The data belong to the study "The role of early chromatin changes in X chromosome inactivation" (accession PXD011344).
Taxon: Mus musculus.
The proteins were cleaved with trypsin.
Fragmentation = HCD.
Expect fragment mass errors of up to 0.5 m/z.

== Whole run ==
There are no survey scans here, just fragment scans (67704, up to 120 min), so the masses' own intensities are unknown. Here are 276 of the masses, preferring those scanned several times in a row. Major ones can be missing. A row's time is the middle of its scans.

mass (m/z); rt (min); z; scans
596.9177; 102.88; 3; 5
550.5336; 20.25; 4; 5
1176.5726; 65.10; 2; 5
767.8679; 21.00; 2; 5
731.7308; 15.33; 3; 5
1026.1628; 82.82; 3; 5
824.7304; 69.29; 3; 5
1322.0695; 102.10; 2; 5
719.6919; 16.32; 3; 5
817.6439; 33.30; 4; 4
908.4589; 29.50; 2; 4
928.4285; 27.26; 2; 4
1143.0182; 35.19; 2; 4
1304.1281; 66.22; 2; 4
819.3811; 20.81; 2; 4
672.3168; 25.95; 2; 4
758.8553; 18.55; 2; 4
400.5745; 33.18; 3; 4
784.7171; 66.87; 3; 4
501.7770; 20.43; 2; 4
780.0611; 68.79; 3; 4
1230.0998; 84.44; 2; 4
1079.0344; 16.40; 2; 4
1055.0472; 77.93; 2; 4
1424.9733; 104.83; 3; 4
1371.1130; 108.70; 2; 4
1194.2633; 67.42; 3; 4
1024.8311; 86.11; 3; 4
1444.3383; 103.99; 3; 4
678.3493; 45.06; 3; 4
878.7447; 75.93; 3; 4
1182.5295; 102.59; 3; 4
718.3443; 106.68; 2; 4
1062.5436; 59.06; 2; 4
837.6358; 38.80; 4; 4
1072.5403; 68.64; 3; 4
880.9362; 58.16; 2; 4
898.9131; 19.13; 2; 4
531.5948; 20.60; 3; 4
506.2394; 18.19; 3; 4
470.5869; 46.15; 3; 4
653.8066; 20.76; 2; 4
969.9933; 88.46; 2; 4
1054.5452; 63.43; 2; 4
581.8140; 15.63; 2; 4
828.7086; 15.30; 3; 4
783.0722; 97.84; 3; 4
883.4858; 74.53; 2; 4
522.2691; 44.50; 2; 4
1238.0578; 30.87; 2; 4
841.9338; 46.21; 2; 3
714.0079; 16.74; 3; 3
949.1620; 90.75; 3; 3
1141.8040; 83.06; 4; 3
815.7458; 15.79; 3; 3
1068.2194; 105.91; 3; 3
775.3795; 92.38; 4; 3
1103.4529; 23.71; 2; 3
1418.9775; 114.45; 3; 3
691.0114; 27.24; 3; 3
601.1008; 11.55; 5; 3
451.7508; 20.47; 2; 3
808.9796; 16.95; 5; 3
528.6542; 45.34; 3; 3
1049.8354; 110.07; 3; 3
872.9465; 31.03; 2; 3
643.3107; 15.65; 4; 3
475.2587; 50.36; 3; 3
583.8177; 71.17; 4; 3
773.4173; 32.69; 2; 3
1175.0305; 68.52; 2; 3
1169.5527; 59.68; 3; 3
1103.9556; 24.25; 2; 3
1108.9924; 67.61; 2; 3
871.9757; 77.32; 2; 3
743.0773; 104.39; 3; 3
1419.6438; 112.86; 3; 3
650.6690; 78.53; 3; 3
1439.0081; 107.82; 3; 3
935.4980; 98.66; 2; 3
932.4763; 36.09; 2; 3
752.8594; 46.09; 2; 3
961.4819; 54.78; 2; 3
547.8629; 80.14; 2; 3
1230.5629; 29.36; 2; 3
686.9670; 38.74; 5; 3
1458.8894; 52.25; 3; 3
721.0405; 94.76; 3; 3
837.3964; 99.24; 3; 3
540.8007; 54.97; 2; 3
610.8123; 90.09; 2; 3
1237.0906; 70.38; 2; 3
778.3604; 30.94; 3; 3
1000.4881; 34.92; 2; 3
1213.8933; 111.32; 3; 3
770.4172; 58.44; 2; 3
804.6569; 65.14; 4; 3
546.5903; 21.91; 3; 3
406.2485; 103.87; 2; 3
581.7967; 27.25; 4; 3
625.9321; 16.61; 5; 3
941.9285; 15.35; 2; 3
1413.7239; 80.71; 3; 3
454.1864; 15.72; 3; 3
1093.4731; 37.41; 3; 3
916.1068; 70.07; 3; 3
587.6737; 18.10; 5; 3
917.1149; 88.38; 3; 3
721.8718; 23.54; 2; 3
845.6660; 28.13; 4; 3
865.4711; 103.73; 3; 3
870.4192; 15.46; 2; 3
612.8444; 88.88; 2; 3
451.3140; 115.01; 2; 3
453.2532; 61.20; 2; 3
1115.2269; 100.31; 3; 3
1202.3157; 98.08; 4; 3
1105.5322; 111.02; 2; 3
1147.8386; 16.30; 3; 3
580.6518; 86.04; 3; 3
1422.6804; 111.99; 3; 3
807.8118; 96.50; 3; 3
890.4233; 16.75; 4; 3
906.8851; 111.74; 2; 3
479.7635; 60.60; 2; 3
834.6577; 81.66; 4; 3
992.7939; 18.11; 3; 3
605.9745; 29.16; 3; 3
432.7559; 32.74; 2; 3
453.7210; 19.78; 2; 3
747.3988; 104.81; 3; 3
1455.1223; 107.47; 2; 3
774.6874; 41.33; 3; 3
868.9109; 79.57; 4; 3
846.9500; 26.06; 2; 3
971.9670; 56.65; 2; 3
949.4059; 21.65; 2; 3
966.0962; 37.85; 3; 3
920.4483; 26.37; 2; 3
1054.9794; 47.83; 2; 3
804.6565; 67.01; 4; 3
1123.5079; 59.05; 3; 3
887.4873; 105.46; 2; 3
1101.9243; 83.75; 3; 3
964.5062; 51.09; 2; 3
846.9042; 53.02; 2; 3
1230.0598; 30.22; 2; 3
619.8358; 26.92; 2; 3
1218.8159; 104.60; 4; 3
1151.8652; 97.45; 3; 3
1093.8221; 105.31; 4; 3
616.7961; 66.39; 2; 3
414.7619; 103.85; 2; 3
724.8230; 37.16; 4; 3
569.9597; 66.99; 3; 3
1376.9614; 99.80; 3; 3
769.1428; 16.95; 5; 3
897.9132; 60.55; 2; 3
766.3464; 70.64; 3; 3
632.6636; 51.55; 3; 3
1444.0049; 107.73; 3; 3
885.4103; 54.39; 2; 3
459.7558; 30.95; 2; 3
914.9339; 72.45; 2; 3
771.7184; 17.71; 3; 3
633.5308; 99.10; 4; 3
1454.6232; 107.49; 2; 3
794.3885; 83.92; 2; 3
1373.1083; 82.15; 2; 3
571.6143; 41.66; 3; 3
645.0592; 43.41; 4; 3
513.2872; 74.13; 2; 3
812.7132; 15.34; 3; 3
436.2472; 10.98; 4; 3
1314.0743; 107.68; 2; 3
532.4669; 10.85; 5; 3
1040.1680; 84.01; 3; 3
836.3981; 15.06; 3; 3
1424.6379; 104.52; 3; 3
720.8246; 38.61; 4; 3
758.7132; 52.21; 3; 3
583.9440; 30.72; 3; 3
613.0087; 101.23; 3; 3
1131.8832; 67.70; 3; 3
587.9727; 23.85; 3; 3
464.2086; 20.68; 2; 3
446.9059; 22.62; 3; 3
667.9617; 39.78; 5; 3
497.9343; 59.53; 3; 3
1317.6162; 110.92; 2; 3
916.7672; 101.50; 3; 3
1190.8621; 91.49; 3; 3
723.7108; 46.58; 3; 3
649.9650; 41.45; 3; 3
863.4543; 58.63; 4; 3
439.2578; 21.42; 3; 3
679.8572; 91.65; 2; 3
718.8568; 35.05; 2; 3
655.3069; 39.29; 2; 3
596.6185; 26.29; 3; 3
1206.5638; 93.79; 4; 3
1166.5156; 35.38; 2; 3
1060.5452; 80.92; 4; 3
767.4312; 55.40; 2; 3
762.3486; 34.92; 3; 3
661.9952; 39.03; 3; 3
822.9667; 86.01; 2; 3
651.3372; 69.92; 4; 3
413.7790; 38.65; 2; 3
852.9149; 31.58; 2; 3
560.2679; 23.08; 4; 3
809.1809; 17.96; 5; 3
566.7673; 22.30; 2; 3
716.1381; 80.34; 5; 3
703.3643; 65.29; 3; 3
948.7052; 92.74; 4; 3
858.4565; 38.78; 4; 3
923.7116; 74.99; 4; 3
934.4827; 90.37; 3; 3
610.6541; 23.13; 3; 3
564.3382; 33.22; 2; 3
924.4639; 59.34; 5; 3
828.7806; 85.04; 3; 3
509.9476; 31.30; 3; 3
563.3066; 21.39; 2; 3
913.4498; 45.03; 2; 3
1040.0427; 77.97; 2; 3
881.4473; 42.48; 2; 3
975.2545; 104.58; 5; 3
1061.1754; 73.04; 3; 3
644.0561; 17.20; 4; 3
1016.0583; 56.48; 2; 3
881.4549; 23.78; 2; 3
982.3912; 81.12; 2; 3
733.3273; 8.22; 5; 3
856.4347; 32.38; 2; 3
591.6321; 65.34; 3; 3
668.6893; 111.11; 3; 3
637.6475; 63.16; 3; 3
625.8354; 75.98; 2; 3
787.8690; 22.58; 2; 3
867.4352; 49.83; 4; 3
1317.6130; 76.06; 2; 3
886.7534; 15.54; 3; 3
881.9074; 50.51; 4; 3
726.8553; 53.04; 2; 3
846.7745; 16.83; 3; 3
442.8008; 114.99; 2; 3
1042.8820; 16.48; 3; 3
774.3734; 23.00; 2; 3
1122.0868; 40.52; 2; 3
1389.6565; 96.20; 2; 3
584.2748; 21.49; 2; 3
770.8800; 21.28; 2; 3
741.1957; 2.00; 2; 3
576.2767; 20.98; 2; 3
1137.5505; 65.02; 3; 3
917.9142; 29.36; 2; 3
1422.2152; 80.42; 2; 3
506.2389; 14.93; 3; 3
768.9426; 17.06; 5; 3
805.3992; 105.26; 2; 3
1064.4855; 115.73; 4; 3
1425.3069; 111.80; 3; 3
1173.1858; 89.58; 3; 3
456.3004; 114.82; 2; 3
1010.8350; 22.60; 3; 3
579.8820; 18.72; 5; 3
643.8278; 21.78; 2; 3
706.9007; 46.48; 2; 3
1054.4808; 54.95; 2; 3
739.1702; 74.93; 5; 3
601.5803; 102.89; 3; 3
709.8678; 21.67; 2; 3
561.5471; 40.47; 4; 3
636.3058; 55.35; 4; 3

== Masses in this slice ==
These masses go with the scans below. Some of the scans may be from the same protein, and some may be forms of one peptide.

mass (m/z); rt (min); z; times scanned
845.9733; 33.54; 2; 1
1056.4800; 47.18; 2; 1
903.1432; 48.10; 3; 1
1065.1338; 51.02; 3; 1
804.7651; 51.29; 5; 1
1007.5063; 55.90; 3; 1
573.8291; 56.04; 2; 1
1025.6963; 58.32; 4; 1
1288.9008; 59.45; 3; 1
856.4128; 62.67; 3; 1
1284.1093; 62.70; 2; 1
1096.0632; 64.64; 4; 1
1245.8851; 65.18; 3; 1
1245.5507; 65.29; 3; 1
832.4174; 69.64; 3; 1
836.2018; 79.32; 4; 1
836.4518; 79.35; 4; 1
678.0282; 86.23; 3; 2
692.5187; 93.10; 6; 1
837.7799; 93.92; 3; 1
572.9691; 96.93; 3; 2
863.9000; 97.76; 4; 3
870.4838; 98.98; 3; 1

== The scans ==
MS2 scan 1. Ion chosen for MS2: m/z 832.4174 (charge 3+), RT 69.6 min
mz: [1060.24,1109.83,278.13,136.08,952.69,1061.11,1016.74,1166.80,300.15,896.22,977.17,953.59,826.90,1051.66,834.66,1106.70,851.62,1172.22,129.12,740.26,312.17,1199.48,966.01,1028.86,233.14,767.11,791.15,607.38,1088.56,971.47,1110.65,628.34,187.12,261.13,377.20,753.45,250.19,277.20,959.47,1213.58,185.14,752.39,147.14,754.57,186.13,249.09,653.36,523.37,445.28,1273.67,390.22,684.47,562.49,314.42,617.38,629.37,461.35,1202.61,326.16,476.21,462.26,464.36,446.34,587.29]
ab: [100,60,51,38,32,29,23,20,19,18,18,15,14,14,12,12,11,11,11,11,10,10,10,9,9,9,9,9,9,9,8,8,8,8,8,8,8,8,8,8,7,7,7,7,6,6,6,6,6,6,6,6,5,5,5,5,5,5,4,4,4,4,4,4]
Best match: YNVSQLEEWLRDKNLMNSGAK
Estimated probability: 0.99
Other possibilities: none found
Source protein: Unconventional myosin-Va (Myo5a, Q99104)
Ion assignments:
1060.24 y18 2+
1109.83 y19 2+
278.13 b2
136.08 immonium Y
952.69 y16 2+
1016.74 y17 2+
896.22 y15 2+
826.90 p-H2O 3+
834.66 y8 or b7
740.26 y19 3+
767.11 y13 2+
607.38 y6
261.13 b2-NH3
377.20 b3
250.19 a2
147.14 y1
617.38 y11 2+
464.36 b4

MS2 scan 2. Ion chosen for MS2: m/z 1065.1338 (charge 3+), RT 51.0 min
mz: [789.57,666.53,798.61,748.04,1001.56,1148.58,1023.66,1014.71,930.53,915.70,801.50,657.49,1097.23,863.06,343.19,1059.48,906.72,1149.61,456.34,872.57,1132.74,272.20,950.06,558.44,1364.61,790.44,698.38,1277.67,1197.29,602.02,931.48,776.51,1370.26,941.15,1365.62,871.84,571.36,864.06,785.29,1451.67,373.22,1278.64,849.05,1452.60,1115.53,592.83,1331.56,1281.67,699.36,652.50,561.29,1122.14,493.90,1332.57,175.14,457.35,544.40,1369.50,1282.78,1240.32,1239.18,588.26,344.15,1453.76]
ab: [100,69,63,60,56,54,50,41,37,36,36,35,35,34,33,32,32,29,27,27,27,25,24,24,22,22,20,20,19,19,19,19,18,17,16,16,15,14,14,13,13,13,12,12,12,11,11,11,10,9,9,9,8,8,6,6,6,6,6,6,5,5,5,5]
Best match: RTDSTHSSNESEYTFSSEFAETEDIAPR
Estimated probability: 0.99
Other possibilities: none found
Source protein: Unconventional myosin-Va (Myo5a, Q99104)
Ion assignments:
789.57 b14-H2O 2+
666.53 b12 2+
798.61 b14 2+
748.04 b13 2+
1001.56 y9
1148.58 y10
1023.66 b18 2+
930.53 y8
915.70 b16 2+
801.50 y7
1097.23 b19 2+
863.06 b15-H2O 2+
343.19 y3
1059.48 p-H2O 3+
1149.61 y10 iso1
456.34 y4
1132.74 b20 2+
272.20 y2
950.06 b17-H2O 2+
558.44 b10 2+
1364.61 y12
698.38 b6
1277.67 y11
1197.29 b21 2+
602.02 b11 2+
931.48 y8 iso1
941.15 y25 3+
1365.62 y12 iso1
871.84 b15 2+
571.36 y5
785.29 b7
1451.67 y13
373.22 b3
1278.64 y11 iso1
1452.60 y13 iso1
1115.53 b10
1331.56 b12
699.36 b6 iso1
561.29 b5
493.90 b9 2+
1332.57 b12 iso1
175.14 y1
457.35 y4 iso1
544.40 b5-NH3
1369.50 b24 2+

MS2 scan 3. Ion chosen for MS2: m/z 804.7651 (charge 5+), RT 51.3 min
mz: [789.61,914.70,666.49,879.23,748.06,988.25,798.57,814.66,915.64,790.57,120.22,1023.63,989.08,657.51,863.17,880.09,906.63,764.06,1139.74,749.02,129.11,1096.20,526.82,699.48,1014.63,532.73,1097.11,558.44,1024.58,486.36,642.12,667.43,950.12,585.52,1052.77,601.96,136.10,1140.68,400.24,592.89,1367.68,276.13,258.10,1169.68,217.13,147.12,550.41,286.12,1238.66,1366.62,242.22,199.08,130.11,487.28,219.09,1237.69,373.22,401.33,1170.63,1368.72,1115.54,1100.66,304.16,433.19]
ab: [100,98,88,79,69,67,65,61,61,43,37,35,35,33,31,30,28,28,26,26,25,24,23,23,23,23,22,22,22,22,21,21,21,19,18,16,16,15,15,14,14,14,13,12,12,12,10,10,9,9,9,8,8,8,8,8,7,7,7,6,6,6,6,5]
Relative to scan 2, the neutral mass is about 826.41 Da heavier. Shared peaks include scan 2's b3, b10, b10 2+, b11 2+, b12 2+, b13 2+ and b18 2+. Moved by the same mass: that scan's y3 to 1169.68 (y10 here).
Best match: RTDSTHSSNESEYTFSSEFAETEDIAPRTEEPIEK
Estimated probability: 0.99
Other possibilities: none found
Source protein: Unconventional myosin-Va (Myo5a, Q99104)
Ion assignments:
914.70 y16 2+
666.49 b12 2+
879.23 y15 2+
748.06 b13 2+
988.25 y17 2+
798.57 b14 2+ or b21 3+
814.66 y14 2+
120.22 immonium F
1023.63 b18 2+
764.06 y13 2+
1139.74 y20 2+
129.11 a1 or y1-H2O
1096.20 y19 2+
699.48 y12 2+
1014.63 b18-H2O 2+
558.44 b10 2+
486.36 y4
642.12 y11 2+
950.12 b17-H2O 2+
585.52 y10 2+
1052.77 y18 2+
601.96 b11 2+
136.10 immonium Y
276.13 y2
258.10 b2 or y2-H2O
1169.68 y10
147.12 y1
1238.66 b22-H2O 2+
487.28 y4 iso1
373.22 b3
1170.63 y10 iso1
1115.54 b10

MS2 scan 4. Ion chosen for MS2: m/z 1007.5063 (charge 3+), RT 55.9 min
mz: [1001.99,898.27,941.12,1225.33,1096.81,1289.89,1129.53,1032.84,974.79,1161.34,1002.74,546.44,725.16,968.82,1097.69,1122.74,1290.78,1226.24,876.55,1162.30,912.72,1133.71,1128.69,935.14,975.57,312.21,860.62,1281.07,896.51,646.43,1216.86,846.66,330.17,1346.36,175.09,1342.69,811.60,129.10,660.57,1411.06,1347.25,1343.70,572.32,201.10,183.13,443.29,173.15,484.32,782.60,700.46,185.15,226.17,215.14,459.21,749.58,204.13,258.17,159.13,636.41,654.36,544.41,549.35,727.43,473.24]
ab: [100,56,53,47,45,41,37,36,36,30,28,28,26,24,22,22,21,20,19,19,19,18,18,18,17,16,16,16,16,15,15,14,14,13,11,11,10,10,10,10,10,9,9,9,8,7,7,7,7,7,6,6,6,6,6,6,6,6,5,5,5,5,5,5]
Best match: VTELEQEKQLMQDELDRKEEQVFR
Estimated probability: 0.99
Other possibilities: none found
Source protein: Unconventional myosin-Va (Myo5a, Q99104)
Ion assignments:
898.27 y21 3+
941.12 y22 3+
1225.33 y19 2+
1096.81 y17 2+
1289.89 y20 2+
1032.84 y16 2+
974.79 y23 3+
1161.34 y18 2+
546.44 y8 2+
725.16 y11 2+
968.82 y15 2+ or y23-H2O 3+
312.21 b3-H2O
846.66 y13 2+
330.17 b3
1346.36 y21 2+
175.09 y1
660.57 y10 2+
1411.06 y22 2+
572.32 b5
201.10 b2
183.13 b2-H2O
443.29 b4
173.15 a2
782.60 y12 2+
700.46 b6
544.41 a5
549.35 y4

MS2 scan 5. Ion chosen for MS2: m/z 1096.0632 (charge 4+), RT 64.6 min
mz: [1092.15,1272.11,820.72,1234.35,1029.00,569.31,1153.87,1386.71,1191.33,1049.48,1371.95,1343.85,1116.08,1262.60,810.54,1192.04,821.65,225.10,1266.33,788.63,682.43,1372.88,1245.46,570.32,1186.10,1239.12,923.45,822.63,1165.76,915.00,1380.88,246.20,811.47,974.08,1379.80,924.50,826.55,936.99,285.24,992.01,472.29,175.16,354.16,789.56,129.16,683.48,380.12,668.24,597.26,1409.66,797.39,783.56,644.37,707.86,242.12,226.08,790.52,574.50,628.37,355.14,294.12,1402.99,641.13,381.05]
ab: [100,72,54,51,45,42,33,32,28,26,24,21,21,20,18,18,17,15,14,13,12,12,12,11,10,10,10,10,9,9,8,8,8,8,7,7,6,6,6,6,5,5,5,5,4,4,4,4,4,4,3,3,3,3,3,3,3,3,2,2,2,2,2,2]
Best match: SHENEAEALRGEIQSLKEENNRQQQLLAQNLQLPPEAR
Estimated probability: 0.99
Other possibilities: none found
Source protein: Unconventional myosin-Va (Myo5a, Q99104)
Ion assignments:
1272.11 b33 3+
1234.35 b32 3+
569.31 y5
1153.87 b30 3+
1386.71 y36 3+
1191.33 b31 3+
1049.48 b27 3+
1116.08 y19 2+
1262.60 y33 3+
810.54 y7
225.10 b2
682.43 y6
1245.46 y21 2+
570.32 y5 iso1
1239.12 y32 3+
923.45 y8
1165.76 y10
246.20 y2
811.47 y7 iso1
924.50 y8 iso1
826.55 b15 2+
285.24 y5 2+
472.29 y4
175.16 y1
354.16 b3
683.48 y6 iso1
668.24 b6
597.26 b5
1409.66 y24 2+
797.39 b7

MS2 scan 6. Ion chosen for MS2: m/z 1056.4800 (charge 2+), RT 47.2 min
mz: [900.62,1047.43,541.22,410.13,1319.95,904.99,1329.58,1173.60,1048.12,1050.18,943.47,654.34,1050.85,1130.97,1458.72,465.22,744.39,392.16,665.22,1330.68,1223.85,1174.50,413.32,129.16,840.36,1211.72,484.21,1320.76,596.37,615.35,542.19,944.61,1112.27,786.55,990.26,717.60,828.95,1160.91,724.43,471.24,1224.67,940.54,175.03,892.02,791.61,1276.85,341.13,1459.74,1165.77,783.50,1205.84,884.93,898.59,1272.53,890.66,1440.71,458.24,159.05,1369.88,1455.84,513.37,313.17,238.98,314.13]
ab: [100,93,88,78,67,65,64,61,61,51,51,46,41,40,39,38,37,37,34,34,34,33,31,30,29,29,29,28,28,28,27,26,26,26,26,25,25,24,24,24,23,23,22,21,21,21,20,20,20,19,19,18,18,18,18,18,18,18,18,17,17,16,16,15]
Best match: [Gln->pyro-Glu]-QGGSPMIEGVDDAKEMAHTR
Estimated probability: 0.99
Other possibilities: none found
Source protein: Unconventional myosin-Va (Myo5a, Q99104)
Ion assignments:
900.62 y16 2+
1047.43 p-H2O 2+
541.22 b6
410.13 b5
1329.58 y12
1173.60 y10
943.47 y8
654.34 b7
1458.72 y13
744.39 y6
392.16 b5-H2O
665.22 y12 2+
1330.68 y12 iso1
1174.50 y10 iso1
413.32 y3
840.36 b9
484.21 y4
615.35 y5
542.19 b6 iso1
944.61 y8 iso1
786.55 y14 2+
175.03 y1
1459.74 y13 iso1
783.50 b8
1272.53 y11
1440.71 y13-H2O
313.17 b4

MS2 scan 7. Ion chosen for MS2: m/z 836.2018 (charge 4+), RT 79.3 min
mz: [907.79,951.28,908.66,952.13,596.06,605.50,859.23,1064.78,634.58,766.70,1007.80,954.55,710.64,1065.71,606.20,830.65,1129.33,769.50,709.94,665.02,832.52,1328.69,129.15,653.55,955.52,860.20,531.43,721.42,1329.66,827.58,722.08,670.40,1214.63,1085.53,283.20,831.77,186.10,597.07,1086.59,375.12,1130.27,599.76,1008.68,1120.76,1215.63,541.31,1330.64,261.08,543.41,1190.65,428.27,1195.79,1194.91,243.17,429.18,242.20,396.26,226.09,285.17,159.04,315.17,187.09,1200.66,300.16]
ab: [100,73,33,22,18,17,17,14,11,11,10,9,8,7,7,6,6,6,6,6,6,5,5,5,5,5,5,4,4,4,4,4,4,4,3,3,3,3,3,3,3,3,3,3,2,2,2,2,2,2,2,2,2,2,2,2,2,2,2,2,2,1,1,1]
Best match: KIGELEVGQMENISPGQIIDEPIRPVNIPR
Estimated probability: 0.99
Other possibilities: none found
Source protein: Unconventional myosin-Va (Myo5a, Q99104)
Ion assignments:
907.79 y16 2+
951.28 y17 2+
596.06 y10 2+
605.50 y16 3+
859.23 y15 2+
1064.78 y19 2+
634.58 y17 3+
766.70 y13 2+
1007.80 y18 2+
954.55 b9
830.65 y14 2+
1129.33 y20 2+
769.50 b7
709.94 y12 2+
665.02 b12 2+
1328.69 b12
955.52 b9 iso1
531.43 y9 2+
721.42 b13 2+
1329.66 b12 iso1
670.40 b6
1214.63 b11
1085.53 b10
1086.59 b10 iso1
1215.63 b11 iso1
541.31 b5
543.41 b10 2+
428.27 b4
242.20 b2

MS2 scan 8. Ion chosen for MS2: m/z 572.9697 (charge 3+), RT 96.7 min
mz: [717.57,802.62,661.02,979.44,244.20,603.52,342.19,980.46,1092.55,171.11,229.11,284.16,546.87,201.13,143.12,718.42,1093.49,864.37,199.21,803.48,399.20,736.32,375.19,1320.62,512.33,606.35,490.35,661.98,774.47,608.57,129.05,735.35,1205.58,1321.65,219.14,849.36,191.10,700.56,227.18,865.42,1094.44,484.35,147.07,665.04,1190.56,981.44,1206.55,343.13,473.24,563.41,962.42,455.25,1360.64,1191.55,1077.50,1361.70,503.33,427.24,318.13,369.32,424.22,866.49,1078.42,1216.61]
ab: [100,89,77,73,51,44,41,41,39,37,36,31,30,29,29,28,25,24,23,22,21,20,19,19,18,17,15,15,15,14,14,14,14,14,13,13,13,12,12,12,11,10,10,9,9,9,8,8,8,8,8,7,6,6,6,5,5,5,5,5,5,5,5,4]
Best match: LGILDLLDEECKMPK
Estimated probability: 0.99
Other possibilities: none found
Source protein: Unconventional myosin-Va (Myo5a, Q99104)
Ion assignments:
717.57 y12 2+
802.62 y14 2+
661.02 y11 2+
979.44 y8
244.20 y2
603.52 y10 2+
980.46 y8 iso1
1092.55 y9
171.11 b2
284.16 b3
546.87 y9 2+
143.12 a2
1093.49 y9 iso1
864.37 y7
199.21 b4 2+
375.19 y3
1320.62 y11
512.33 b5
606.35 y5
490.35 y8 2+
129.05 y1-H2O
735.35 y6
1205.58 y10
1321.65 y11 iso1
227.18 y2-NH3
865.42 y7 iso1
484.35 a5
147.07 y1
1206.55 y10 iso1
962.42 y8-NH3
503.33 y4
427.24 b8 2+
369.32 a4

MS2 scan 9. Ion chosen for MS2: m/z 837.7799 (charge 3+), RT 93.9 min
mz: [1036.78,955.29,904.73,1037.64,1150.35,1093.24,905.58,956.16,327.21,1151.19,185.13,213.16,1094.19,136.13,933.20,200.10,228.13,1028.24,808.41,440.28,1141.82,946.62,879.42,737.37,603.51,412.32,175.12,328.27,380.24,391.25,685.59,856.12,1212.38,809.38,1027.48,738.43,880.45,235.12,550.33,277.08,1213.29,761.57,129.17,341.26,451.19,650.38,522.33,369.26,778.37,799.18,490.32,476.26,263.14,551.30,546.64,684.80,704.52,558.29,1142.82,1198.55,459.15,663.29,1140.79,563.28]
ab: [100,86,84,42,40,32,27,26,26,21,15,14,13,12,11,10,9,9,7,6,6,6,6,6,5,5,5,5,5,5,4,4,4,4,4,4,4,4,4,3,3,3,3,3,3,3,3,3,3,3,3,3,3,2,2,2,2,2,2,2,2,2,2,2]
Best match: VLNLYTPVNEFEERVSVSFIR
Estimated probability: 0.99
Other possibilities: none found
Source protein: Unconventional myosin-Va (Myo5a, Q99104)
Ion assignments:
1036.78 y17 2+
955.29 y16 2+
904.73 y15 2+
1150.35 y19 2+
1093.24 y18 2+
327.21 b3
185.13 a2
213.16 b2
136.13 immonium Y
440.28 b4
175.12 y1
856.12 y14 2+
522.33 y4
684.80 y11 2+
704.52 b6

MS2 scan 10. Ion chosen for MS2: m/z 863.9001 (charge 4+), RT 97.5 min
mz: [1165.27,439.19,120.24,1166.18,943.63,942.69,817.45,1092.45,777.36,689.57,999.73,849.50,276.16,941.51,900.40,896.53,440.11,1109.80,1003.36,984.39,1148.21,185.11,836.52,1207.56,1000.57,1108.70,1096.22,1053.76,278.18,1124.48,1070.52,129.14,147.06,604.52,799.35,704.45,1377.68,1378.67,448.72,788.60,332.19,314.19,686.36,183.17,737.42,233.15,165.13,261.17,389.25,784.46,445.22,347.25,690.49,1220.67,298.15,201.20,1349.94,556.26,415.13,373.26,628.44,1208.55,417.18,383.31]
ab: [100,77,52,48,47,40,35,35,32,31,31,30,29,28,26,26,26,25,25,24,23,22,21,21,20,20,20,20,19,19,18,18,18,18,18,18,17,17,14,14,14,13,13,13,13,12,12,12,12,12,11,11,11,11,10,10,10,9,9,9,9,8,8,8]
Best match: THVVRFHECVEETELYCGLCGESIGERNSR
Estimated probability: 0.90
Other possibilities: none found
Source protein: 43 kDa receptor-associated protein of the synapse (Rapsn, P12672)
Ion assignments:
439.19 b7 2+
943.63 y17 2+
1092.45 b9-NH3
689.57 y13 2+
900.40 y8-H2O
896.53 b15-H2O 2+
1207.56 y11
1377.68 y13
1378.67 y13 iso1
784.46 b13 2+

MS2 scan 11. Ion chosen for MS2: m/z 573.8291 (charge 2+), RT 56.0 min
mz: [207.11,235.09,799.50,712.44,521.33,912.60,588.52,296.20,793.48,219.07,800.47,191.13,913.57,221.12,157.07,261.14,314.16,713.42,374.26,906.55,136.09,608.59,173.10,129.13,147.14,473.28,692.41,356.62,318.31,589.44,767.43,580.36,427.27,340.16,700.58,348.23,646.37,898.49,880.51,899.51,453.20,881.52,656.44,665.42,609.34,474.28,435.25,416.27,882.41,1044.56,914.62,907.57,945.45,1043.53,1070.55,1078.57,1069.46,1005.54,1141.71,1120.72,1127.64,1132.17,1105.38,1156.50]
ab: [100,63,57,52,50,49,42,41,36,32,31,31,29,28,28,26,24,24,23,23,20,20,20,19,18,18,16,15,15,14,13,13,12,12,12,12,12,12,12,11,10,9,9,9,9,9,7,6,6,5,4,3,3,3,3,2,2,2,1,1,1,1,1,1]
Best match: SFLSPNQILK
Estimated probability: 0.60
Other possibilities: none found
Source protein: ATP synthase peripheral stalk subunit OSCP, mitochondrial (Atp5po, Q9DB20), if the peptide is right
Ion assignments:
207.11 a2
235.09 b2
799.50 y7
712.44 y6
912.60 y8
800.47 y7 iso1
913.57 y8 iso1
713.42 y6 iso1
129.13 y1-H2O
147.14 y1
348.23 b3
646.37 b6
435.25 b4

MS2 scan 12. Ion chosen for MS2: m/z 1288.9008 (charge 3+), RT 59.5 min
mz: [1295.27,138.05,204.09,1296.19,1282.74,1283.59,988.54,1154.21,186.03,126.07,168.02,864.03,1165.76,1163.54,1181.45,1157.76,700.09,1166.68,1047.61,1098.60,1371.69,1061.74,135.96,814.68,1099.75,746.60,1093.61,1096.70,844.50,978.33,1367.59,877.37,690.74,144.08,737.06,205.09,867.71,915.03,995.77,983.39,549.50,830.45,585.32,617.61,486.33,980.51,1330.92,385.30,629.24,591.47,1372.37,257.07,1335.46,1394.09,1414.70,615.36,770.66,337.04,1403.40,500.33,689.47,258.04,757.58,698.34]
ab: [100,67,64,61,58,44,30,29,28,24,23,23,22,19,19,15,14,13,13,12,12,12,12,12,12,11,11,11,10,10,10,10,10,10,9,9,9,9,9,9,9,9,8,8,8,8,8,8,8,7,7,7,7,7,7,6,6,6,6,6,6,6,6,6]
Best match: TDSTHSSNESEYTFSSEFAETEDIAPRTEEPIEK isolated at M+1
Estimated probability: 0.30
Other possibilities: none found
Source protein: Unconventional myosin-Va (Myo5a, Q99104), if the peptide is right
Ion assignments:
1282.74 y11
1283.59 y11 iso1
1154.21 y30 3+
1098.60 y9
135.96 immonium Y
814.68 y14 2+
830.45 b8
585.32 y10 2+
486.33 y4
629.24 b6
615.36 y5
698.34 b7-H2O

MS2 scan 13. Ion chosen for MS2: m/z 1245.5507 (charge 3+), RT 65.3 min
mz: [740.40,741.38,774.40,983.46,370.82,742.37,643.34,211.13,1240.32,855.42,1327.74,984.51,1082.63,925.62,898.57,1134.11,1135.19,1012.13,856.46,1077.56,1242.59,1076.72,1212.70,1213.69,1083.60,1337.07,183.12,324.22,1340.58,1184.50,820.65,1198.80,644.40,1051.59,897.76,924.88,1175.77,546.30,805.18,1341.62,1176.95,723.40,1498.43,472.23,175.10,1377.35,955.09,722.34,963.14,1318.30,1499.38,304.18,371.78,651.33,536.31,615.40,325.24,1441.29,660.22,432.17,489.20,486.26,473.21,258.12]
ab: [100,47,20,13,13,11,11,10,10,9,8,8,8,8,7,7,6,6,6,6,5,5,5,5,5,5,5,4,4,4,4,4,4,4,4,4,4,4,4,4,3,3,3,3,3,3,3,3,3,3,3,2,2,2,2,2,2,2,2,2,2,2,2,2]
Best match: LPLPDDREDGELEEGELEDDGAEEVQDPPGGQER
Estimated probability: 0.99
Other possibilities: none found
Source protein: Zinc finger CCCH domain-containing protein 4 (Zc3h4, Q6ZPZ3)
Ion assignments:
740.40 y7
741.38 y7 iso1
983.46 y9
370.82 y7 2+
643.34 y6
211.13 b2
855.42 y8
984.51 y9 iso1
1082.63 y10
1134.11 b20 2+
856.46 y8 iso1
1076.72 b19 2+
1083.60 y10 iso1
183.12 a2
324.22 b3
1340.58 y12
644.40 y6 iso1
1051.59 b9
546.30 y5
1341.62 y12 iso1
723.40 y7-NH3
472.23 y4-NH3
175.10 y1
722.34 y7-H2O
304.18 y2
651.33 b6
536.31 b5
432.17 y3
489.20 y4

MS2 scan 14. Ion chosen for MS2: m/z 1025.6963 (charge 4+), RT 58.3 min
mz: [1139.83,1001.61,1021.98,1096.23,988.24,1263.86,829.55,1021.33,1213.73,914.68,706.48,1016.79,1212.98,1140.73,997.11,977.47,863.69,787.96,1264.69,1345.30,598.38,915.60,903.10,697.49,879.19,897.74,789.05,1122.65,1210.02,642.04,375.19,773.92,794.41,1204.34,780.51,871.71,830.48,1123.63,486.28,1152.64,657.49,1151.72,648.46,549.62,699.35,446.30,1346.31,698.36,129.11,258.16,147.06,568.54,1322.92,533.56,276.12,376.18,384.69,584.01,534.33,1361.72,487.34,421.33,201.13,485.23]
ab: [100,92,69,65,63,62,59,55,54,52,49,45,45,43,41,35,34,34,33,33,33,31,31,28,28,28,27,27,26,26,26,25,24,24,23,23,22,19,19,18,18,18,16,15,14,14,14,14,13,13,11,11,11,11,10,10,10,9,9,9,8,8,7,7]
Best match: unknown

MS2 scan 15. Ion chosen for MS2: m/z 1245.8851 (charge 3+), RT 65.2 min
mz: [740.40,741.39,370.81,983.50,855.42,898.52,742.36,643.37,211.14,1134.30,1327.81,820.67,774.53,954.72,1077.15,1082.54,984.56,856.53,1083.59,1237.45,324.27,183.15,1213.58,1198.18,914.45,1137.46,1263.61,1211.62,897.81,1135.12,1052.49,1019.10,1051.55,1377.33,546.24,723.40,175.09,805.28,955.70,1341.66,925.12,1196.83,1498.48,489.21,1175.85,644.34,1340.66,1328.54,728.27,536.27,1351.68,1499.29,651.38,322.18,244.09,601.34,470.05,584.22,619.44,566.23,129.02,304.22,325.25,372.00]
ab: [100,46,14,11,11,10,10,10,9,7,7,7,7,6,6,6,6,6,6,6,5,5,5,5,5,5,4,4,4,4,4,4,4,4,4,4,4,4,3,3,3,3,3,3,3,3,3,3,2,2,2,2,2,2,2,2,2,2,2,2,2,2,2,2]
Best match: LPLPDDREDGELEEGELEDDGAEEVQDPPGGQER isolated at M+1
Estimated probability: 0.85
Other possibilities: none found
Source protein: Zinc finger CCCH domain-containing protein 4 (Zc3h4, Q6ZPZ3)
Ion assignments:
740.40 y7
741.39 y7 iso1
370.81 y7 2+
983.50 y9
855.42 y8
643.37 y6
211.14 b2
954.72 b17 2+
1082.54 y10
984.56 y9 iso1
856.53 y8 iso1
1237.45 b11
324.27 b3
183.15 a2
1198.18 b22 2+
914.45 y17 2+
1211.62 y11
1019.10 b18 2+
1051.55 b9
546.24 y5
723.40 y7-NH3
175.09 y1
489.21 y4
644.34 y6 iso1
1340.66 y12
536.27 b5
651.38 b6
304.22 y2

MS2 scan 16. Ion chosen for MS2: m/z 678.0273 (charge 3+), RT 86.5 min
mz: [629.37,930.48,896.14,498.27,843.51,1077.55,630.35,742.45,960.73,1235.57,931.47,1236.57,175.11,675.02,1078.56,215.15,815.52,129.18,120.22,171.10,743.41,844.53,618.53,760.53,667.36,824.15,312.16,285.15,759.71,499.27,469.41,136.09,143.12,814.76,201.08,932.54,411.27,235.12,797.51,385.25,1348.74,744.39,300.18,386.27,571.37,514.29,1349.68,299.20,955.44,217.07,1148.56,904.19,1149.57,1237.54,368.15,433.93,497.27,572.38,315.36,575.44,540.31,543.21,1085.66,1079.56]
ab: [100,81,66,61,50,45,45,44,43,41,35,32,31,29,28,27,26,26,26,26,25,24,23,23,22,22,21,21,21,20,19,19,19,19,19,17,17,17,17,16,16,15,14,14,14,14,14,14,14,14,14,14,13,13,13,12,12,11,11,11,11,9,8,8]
Best match: LGNTQGIISAFSTIMSVHR
Estimated probability: 0.99
Other possibilities: none found
Source protein: ATP synthase peripheral stalk subunit OSCP, mitochondrial (Atp5po, Q9DB20)
Ion assignments:
629.37 y5
930.48 y8
498.27 y4
843.51 y7
1077.55 y9
630.35 y5 iso1
742.45 y6
1235.57 y11
1236.57 y11 iso1
175.11 y1
675.02 y12 2+
1078.56 y9 iso1
120.22 immonium F
171.10 b2
743.41 y6 iso1
844.53 y7 iso1
618.53 y11 2+
667.36 b7-NH3
824.15 y15 2+
312.16 y2
285.15 b3
499.27 y4 iso1
469.41 b10-H2O 2+
143.12 a2
411.27 y3
797.51 b8
1348.74 y12
571.37 b6
514.29 b5
1349.68 y12 iso1
955.44 b10
1148.56 y10
368.15 b4-H2O
433.93 b9-H2O 2+
497.27 b5-NH3
315.36 y5 2+
1085.66 b11-NH3

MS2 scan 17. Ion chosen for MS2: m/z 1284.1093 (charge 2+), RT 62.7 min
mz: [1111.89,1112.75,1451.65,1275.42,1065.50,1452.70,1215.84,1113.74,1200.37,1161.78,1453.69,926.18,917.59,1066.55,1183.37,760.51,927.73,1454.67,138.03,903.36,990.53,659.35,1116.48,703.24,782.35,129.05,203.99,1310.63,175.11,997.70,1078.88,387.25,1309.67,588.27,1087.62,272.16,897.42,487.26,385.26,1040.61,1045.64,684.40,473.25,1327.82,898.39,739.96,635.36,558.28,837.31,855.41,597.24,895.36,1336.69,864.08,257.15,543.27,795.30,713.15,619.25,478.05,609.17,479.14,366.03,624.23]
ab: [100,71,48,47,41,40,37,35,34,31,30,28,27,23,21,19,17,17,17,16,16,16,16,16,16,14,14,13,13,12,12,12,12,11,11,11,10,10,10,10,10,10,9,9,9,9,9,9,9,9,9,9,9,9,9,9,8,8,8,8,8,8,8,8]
Best match: KKTDDDAEAICS[Dehydrated]M[Oxidation]CNALTTAQIVK
Estimated probability: 0.45
Other possibilities: KKTDDDAEAICSM[Oxidation]CNALT[Dehydrated]TAQIVK, 0.20
The site of the modification is ambiguous.
Source protein: Unconventional myosin-Va (Myo5a, Q99104), if the peptide is right
Ion assignments (best match):
1275.42 p-H2O 2+
1161.78 y11
760.51 y7
903.36 b8
990.53 y19 2+
659.35 y6
703.24 b6
129.05 y1-H2O
588.27 b5
1087.62 b10
897.42 y17 2+
487.26 y4
1040.61 y10-H2O
473.25 b4
558.28 y5
855.41 y8-H2O
257.15 b2

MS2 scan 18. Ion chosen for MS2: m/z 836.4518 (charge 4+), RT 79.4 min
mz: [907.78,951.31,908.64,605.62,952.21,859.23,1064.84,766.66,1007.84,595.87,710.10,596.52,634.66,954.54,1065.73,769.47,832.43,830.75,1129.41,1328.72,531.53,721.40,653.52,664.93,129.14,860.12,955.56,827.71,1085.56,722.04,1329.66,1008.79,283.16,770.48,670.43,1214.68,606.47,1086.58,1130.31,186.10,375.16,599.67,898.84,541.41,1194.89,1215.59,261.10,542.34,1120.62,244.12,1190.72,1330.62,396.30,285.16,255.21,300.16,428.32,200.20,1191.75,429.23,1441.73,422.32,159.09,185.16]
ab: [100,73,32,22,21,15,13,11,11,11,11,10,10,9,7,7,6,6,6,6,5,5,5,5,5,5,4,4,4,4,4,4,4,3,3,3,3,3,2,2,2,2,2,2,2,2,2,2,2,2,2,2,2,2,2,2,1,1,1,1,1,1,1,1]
Best match: KIGELEVGQMENISPGQIIDEPIRPVNIPR isolated at M+1
Estimated probability: 0.65
Other possibilities: KIGELEVGQMENISPGQ[Deamidated]IIDEPIRPVNIPR, 0.20
Source protein: Unconventional myosin-Va (Myo5a, Q99104)
Ion assignments (best match):
907.78 y16 2+
951.31 y17 2+
605.62 y16 3+
859.23 y15 2+
1064.84 y19 2+
766.66 y13 2+
1007.84 y18 2+
595.87 y10 2+
710.10 y12 2+ or y19 3+
634.66 y17 3+
954.54 b9
769.47 b7
830.75 y14 2+
1129.41 y20 2+
1328.72 b12
531.53 y9 2+
721.40 b13 2+
664.93 b12 2+
955.56 b9 iso1
1085.56 b10
1329.66 b12 iso1
770.48 b7 iso1
670.43 b6
1214.68 b11
1086.58 b10 iso1
541.41 b5
1194.89 y21 2+
1215.59 b11 iso1
1190.72 y10
428.32 b4
1191.75 y10 iso1
1441.73 b13

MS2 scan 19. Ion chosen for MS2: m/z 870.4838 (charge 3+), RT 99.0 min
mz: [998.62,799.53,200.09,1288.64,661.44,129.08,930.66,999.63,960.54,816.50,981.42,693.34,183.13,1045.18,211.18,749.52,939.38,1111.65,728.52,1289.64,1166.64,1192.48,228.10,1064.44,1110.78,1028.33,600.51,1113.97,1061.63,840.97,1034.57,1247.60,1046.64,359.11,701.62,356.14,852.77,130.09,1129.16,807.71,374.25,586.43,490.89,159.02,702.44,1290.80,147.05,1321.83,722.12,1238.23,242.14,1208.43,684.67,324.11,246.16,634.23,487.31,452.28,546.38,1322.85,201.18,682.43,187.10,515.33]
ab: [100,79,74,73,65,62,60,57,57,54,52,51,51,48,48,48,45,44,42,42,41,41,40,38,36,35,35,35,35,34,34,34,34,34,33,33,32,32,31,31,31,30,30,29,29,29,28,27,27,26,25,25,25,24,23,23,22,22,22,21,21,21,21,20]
Best match: NLMNSGAKETLEPLIQAAQLLQVK
Estimated probability: 0.99
Other possibilities: none found
Source protein: Unconventional myosin-Va (Myo5a, Q99104)
Ion assignments:
998.62 y9
799.53 y7
200.09 a2
1288.64 b12
661.44 y12 2+
129.08 y1-H2O
999.63 y9 iso1
816.50 b8
693.34 b13 2+
211.18 b2-NH3
1111.65 y10
728.52 y6
1289.64 b12 iso1
228.10 b2 or y2-H2O
600.51 y5
1046.64 b10
359.11 b3
374.25 y3
147.05 y1
1321.83 y12
246.16 y2
487.31 y4
1322.85 y12 iso1

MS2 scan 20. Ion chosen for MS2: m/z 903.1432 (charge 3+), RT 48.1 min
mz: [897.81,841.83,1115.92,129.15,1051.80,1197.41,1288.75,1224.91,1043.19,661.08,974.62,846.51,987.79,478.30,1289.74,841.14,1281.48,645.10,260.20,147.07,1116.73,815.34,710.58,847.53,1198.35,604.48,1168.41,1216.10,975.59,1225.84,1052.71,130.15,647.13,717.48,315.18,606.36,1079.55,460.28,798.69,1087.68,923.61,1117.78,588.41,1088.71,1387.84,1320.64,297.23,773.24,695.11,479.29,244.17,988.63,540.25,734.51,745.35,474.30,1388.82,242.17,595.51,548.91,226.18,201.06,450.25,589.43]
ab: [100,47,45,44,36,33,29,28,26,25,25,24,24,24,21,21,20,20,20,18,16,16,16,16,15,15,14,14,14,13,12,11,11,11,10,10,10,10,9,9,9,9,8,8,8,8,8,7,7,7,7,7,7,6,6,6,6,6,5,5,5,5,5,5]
Best match: ADKYKQETDQLVSNLKEENTLLK
Estimated probability: 0.99
Other possibilities: none found
Source protein: Unconventional myosin-Va (Myo5a, Q99104)
Ion assignments:
1115.92 y19 2+
129.15 y1-H2O
1051.80 y18 2+
1197.41 y20 2+
1288.75 y11
1224.91 b21 2+
661.08 b11 2+
974.62 y8
846.51 y7
987.79 y17 2+
478.30 b4
1289.74 y11 iso1
841.14 y21 3+
1281.48 b22 2+
645.10 y11 2+
260.20 y2
147.07 y1
815.34 y14 2+
710.58 b12 2+
847.53 y7 iso1
604.48 b10 2+
1168.41 b20 2+
1216.10 b21-NH3 2+ or b21-H2O 2+
975.59 y8 iso1
717.48 y6
315.18 b3
606.36 b5
1079.55 b9
460.28 b4-H2O
798.69 y20 3+
1087.68 y9
588.41 y5
1088.71 y9 iso1
1387.84 y12
1320.64 b11
297.23 b3-H2O
479.29 b4 iso1
540.25 b9 2+
734.51 b6
474.30 y4
1388.82 y12 iso1
242.17 y2-H2O
450.25 a4

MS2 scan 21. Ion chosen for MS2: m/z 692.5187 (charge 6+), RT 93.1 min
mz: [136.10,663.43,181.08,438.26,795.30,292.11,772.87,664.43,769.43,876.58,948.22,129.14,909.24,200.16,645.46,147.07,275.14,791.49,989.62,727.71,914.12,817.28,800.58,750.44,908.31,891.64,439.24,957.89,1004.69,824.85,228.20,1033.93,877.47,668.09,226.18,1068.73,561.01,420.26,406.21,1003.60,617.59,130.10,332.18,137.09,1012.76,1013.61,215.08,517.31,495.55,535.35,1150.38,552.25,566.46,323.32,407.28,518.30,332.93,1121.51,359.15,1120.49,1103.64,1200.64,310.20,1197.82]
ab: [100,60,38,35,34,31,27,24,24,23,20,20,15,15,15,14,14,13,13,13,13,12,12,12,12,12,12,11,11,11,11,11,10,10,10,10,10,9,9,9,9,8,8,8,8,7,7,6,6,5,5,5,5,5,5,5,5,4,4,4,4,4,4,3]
Best match: YQNLLNEFSRLEERYDDLKEEMTLMLNVPKPGHK
Estimated probability: 0.90
Other possibilities: none found
Source protein: Unconventional myosin-Va (Myo5a, Q99104)
Ion assignments:
136.10 immonium Y
663.43 y6
438.26 y4
292.11 b2
664.43 y6 iso1
876.58 y8
129.14 y1-H2O
645.46 y6-H2O
147.07 y1
275.14 b2-NH3
989.62 y9
439.24 y4 iso1
877.47 y8 iso1
668.09 y12 2+
561.01 y10 2+
420.26 y4-H2O
406.21 b3
617.59 y11 2+
332.18 y6 2+
495.55 y9 2+
566.46 y5
1103.64 y10-NH3

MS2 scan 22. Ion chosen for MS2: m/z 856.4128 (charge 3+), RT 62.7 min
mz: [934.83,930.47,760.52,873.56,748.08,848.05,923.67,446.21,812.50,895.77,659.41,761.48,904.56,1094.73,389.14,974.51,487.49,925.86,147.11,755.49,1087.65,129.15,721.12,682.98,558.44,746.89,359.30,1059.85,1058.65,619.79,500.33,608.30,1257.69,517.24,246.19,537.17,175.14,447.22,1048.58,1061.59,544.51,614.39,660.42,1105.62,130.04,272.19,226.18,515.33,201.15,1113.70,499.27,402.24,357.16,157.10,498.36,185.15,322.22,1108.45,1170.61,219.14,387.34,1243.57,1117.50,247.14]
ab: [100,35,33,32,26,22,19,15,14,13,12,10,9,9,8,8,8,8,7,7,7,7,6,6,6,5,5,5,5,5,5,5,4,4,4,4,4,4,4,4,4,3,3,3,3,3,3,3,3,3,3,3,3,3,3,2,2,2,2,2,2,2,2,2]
Best match: KKTDDDAEAICS[Dehydrated]M[Oxidation]CNALTTAQIVK
Estimated probability: 0.80
Other possibilities: none found
Source protein: Unconventional myosin-Va (Myo5a, Q99104), if the peptide is right
Ion assignments:
760.52 y7
873.56 y8
848.05 b16 2+
812.50 b15 2+
895.77 b17-H2O 2+ or b17-NH3 2+
659.41 y6
761.48 y7 iso1
904.56 b17 2+
974.51 b9
487.49 y4
147.11 y1
755.49 b14 2+
1087.65 b10
558.44 y5
359.30 y3
1058.65 y10
246.19 y2
660.42 y6 iso1

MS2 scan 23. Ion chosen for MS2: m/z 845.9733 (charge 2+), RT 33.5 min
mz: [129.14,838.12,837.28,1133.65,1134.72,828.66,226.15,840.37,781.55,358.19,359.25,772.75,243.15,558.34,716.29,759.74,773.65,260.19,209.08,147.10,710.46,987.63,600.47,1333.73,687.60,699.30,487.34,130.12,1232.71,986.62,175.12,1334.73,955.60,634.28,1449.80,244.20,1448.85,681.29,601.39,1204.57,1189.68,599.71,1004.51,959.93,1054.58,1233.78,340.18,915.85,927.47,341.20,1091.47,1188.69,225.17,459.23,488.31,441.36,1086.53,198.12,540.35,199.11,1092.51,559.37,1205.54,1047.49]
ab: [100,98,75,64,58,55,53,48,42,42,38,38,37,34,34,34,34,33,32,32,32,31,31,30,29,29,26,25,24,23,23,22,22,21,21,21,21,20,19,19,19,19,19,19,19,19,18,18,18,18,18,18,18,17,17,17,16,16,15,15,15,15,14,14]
Best match: NKDTVFEEQIKVLK
Estimated probability: 0.99
Other possibilities: none found
Source protein: Unconventional myosin-Va (Myo5a, Q99104)
Ion assignments:
129.14 y1-H2O
837.28 p-H2O 2+
1133.65 y9
1134.72 y9 iso1
226.15 b2-NH3
358.19 b3
243.15 b2
558.34 b5
260.19 y2
147.10 y1
710.46 y6-H2O
600.47 y5
1333.73 y11
487.34 y4
1232.71 y10
986.62 y8
1334.73 y11 iso1
1449.80 y12 iso1
1448.85 y12
1204.57 b10
1233.78 y10 iso1
340.18 b3-H2O
1091.47 b9
225.17 b2-H2O
459.23 b4
540.35 b5-H2O
1092.51 b9 iso1
559.37 b5 iso1
1205.54 b10 iso1

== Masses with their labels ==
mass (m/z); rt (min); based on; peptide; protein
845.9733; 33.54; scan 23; NKDTVFEEQIKVLK; Myo5a
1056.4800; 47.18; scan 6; [Gln->pyro-Glu]-QGGSPMIEGVDDAKEMAHTR; Myo5a
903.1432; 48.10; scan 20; ADKYKQETDQLVSNLKEENTLLK; Myo5a
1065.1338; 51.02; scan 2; RTDSTHSSNESEYTFSSEFAETEDIAPR; Myo5a
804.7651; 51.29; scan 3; RTDSTHSSNESEYTFSSEFAETEDIAPRTEEPIEK; Myo5a
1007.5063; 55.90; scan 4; VTELEQEKQLMQDELDRKEEQVFR; Myo5a
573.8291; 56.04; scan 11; SFLSPNQILK (uncertain); Atp5po, if the peptide is right
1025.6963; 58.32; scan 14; no label; -
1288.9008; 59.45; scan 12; TDSTHSSNESEYTFSSEFAETEDIAPRTEEPIEK isolated at M+1 (only a guess); Myo5a, if the peptide is right
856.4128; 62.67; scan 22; KKTDDDAEAICS[Dehydrated]M[Oxidation]CNALTTAQIVK (uncertain); Myo5a, if the peptide is right
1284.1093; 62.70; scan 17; KKTDDDAEAICS[Dehydrated]M[Oxidation]CNALTTAQIVK (only a guess); Myo5a, if the peptide is right
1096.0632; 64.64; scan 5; SHENEAEALRGEIQSLKEENNRQQQLLAQNLQLPPEAR; Myo5a
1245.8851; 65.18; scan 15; LPLPDDREDGELEEGELEDDGAEEVQDPPGGQER isolated at M+1; Zc3h4
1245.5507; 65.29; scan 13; LPLPDDREDGELEEGELEDDGAEEVQDPPGGQER; Zc3h4
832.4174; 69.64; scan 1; YNVSQLEEWLRDKNLMNSGAK; Myo5a
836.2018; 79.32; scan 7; KIGELEVGQMENISPGQIIDEPIRPVNIPR; Myo5a
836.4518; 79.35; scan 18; KIGELEVGQMENISPGQIIDEPIRPVNIPR isolated at M+1 (modification uncertain); Myo5a
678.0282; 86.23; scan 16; LGNTQGIISAFSTIMSVHR; Atp5po
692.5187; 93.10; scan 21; YQNLLNEFSRLEERYDDLKEEMTLMLNVPKPGHK; Myo5a
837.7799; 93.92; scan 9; VLNLYTPVNEFEERVSVSFIR; Myo5a
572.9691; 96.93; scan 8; LGILDLLDEECKMPK; Myo5a
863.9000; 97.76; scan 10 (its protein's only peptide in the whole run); THVVRFHECVEETELYCGLCGESIGERNSR; Rapsn (rests on one peptide)
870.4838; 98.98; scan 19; NLMNSGAKETLEPLIQAAQLLQVK; Myo5a

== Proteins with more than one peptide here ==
- Scans 1, 2, 3, 4, 5, 6, 7, 8, 9, 18, 19, 20, 21 and 23: 13 peptides of Unconventional myosin-Va (Myo5a, Q99104). These scans cover residues 290-309, 503-517, 568-581, 1013-1035, 1078-1146, 1162-1185, 1332-1369, 1437-1466, 1719-1755 and 1780-1800 of its 1853 residues. Scans 12, 17 and 22 may belong here too.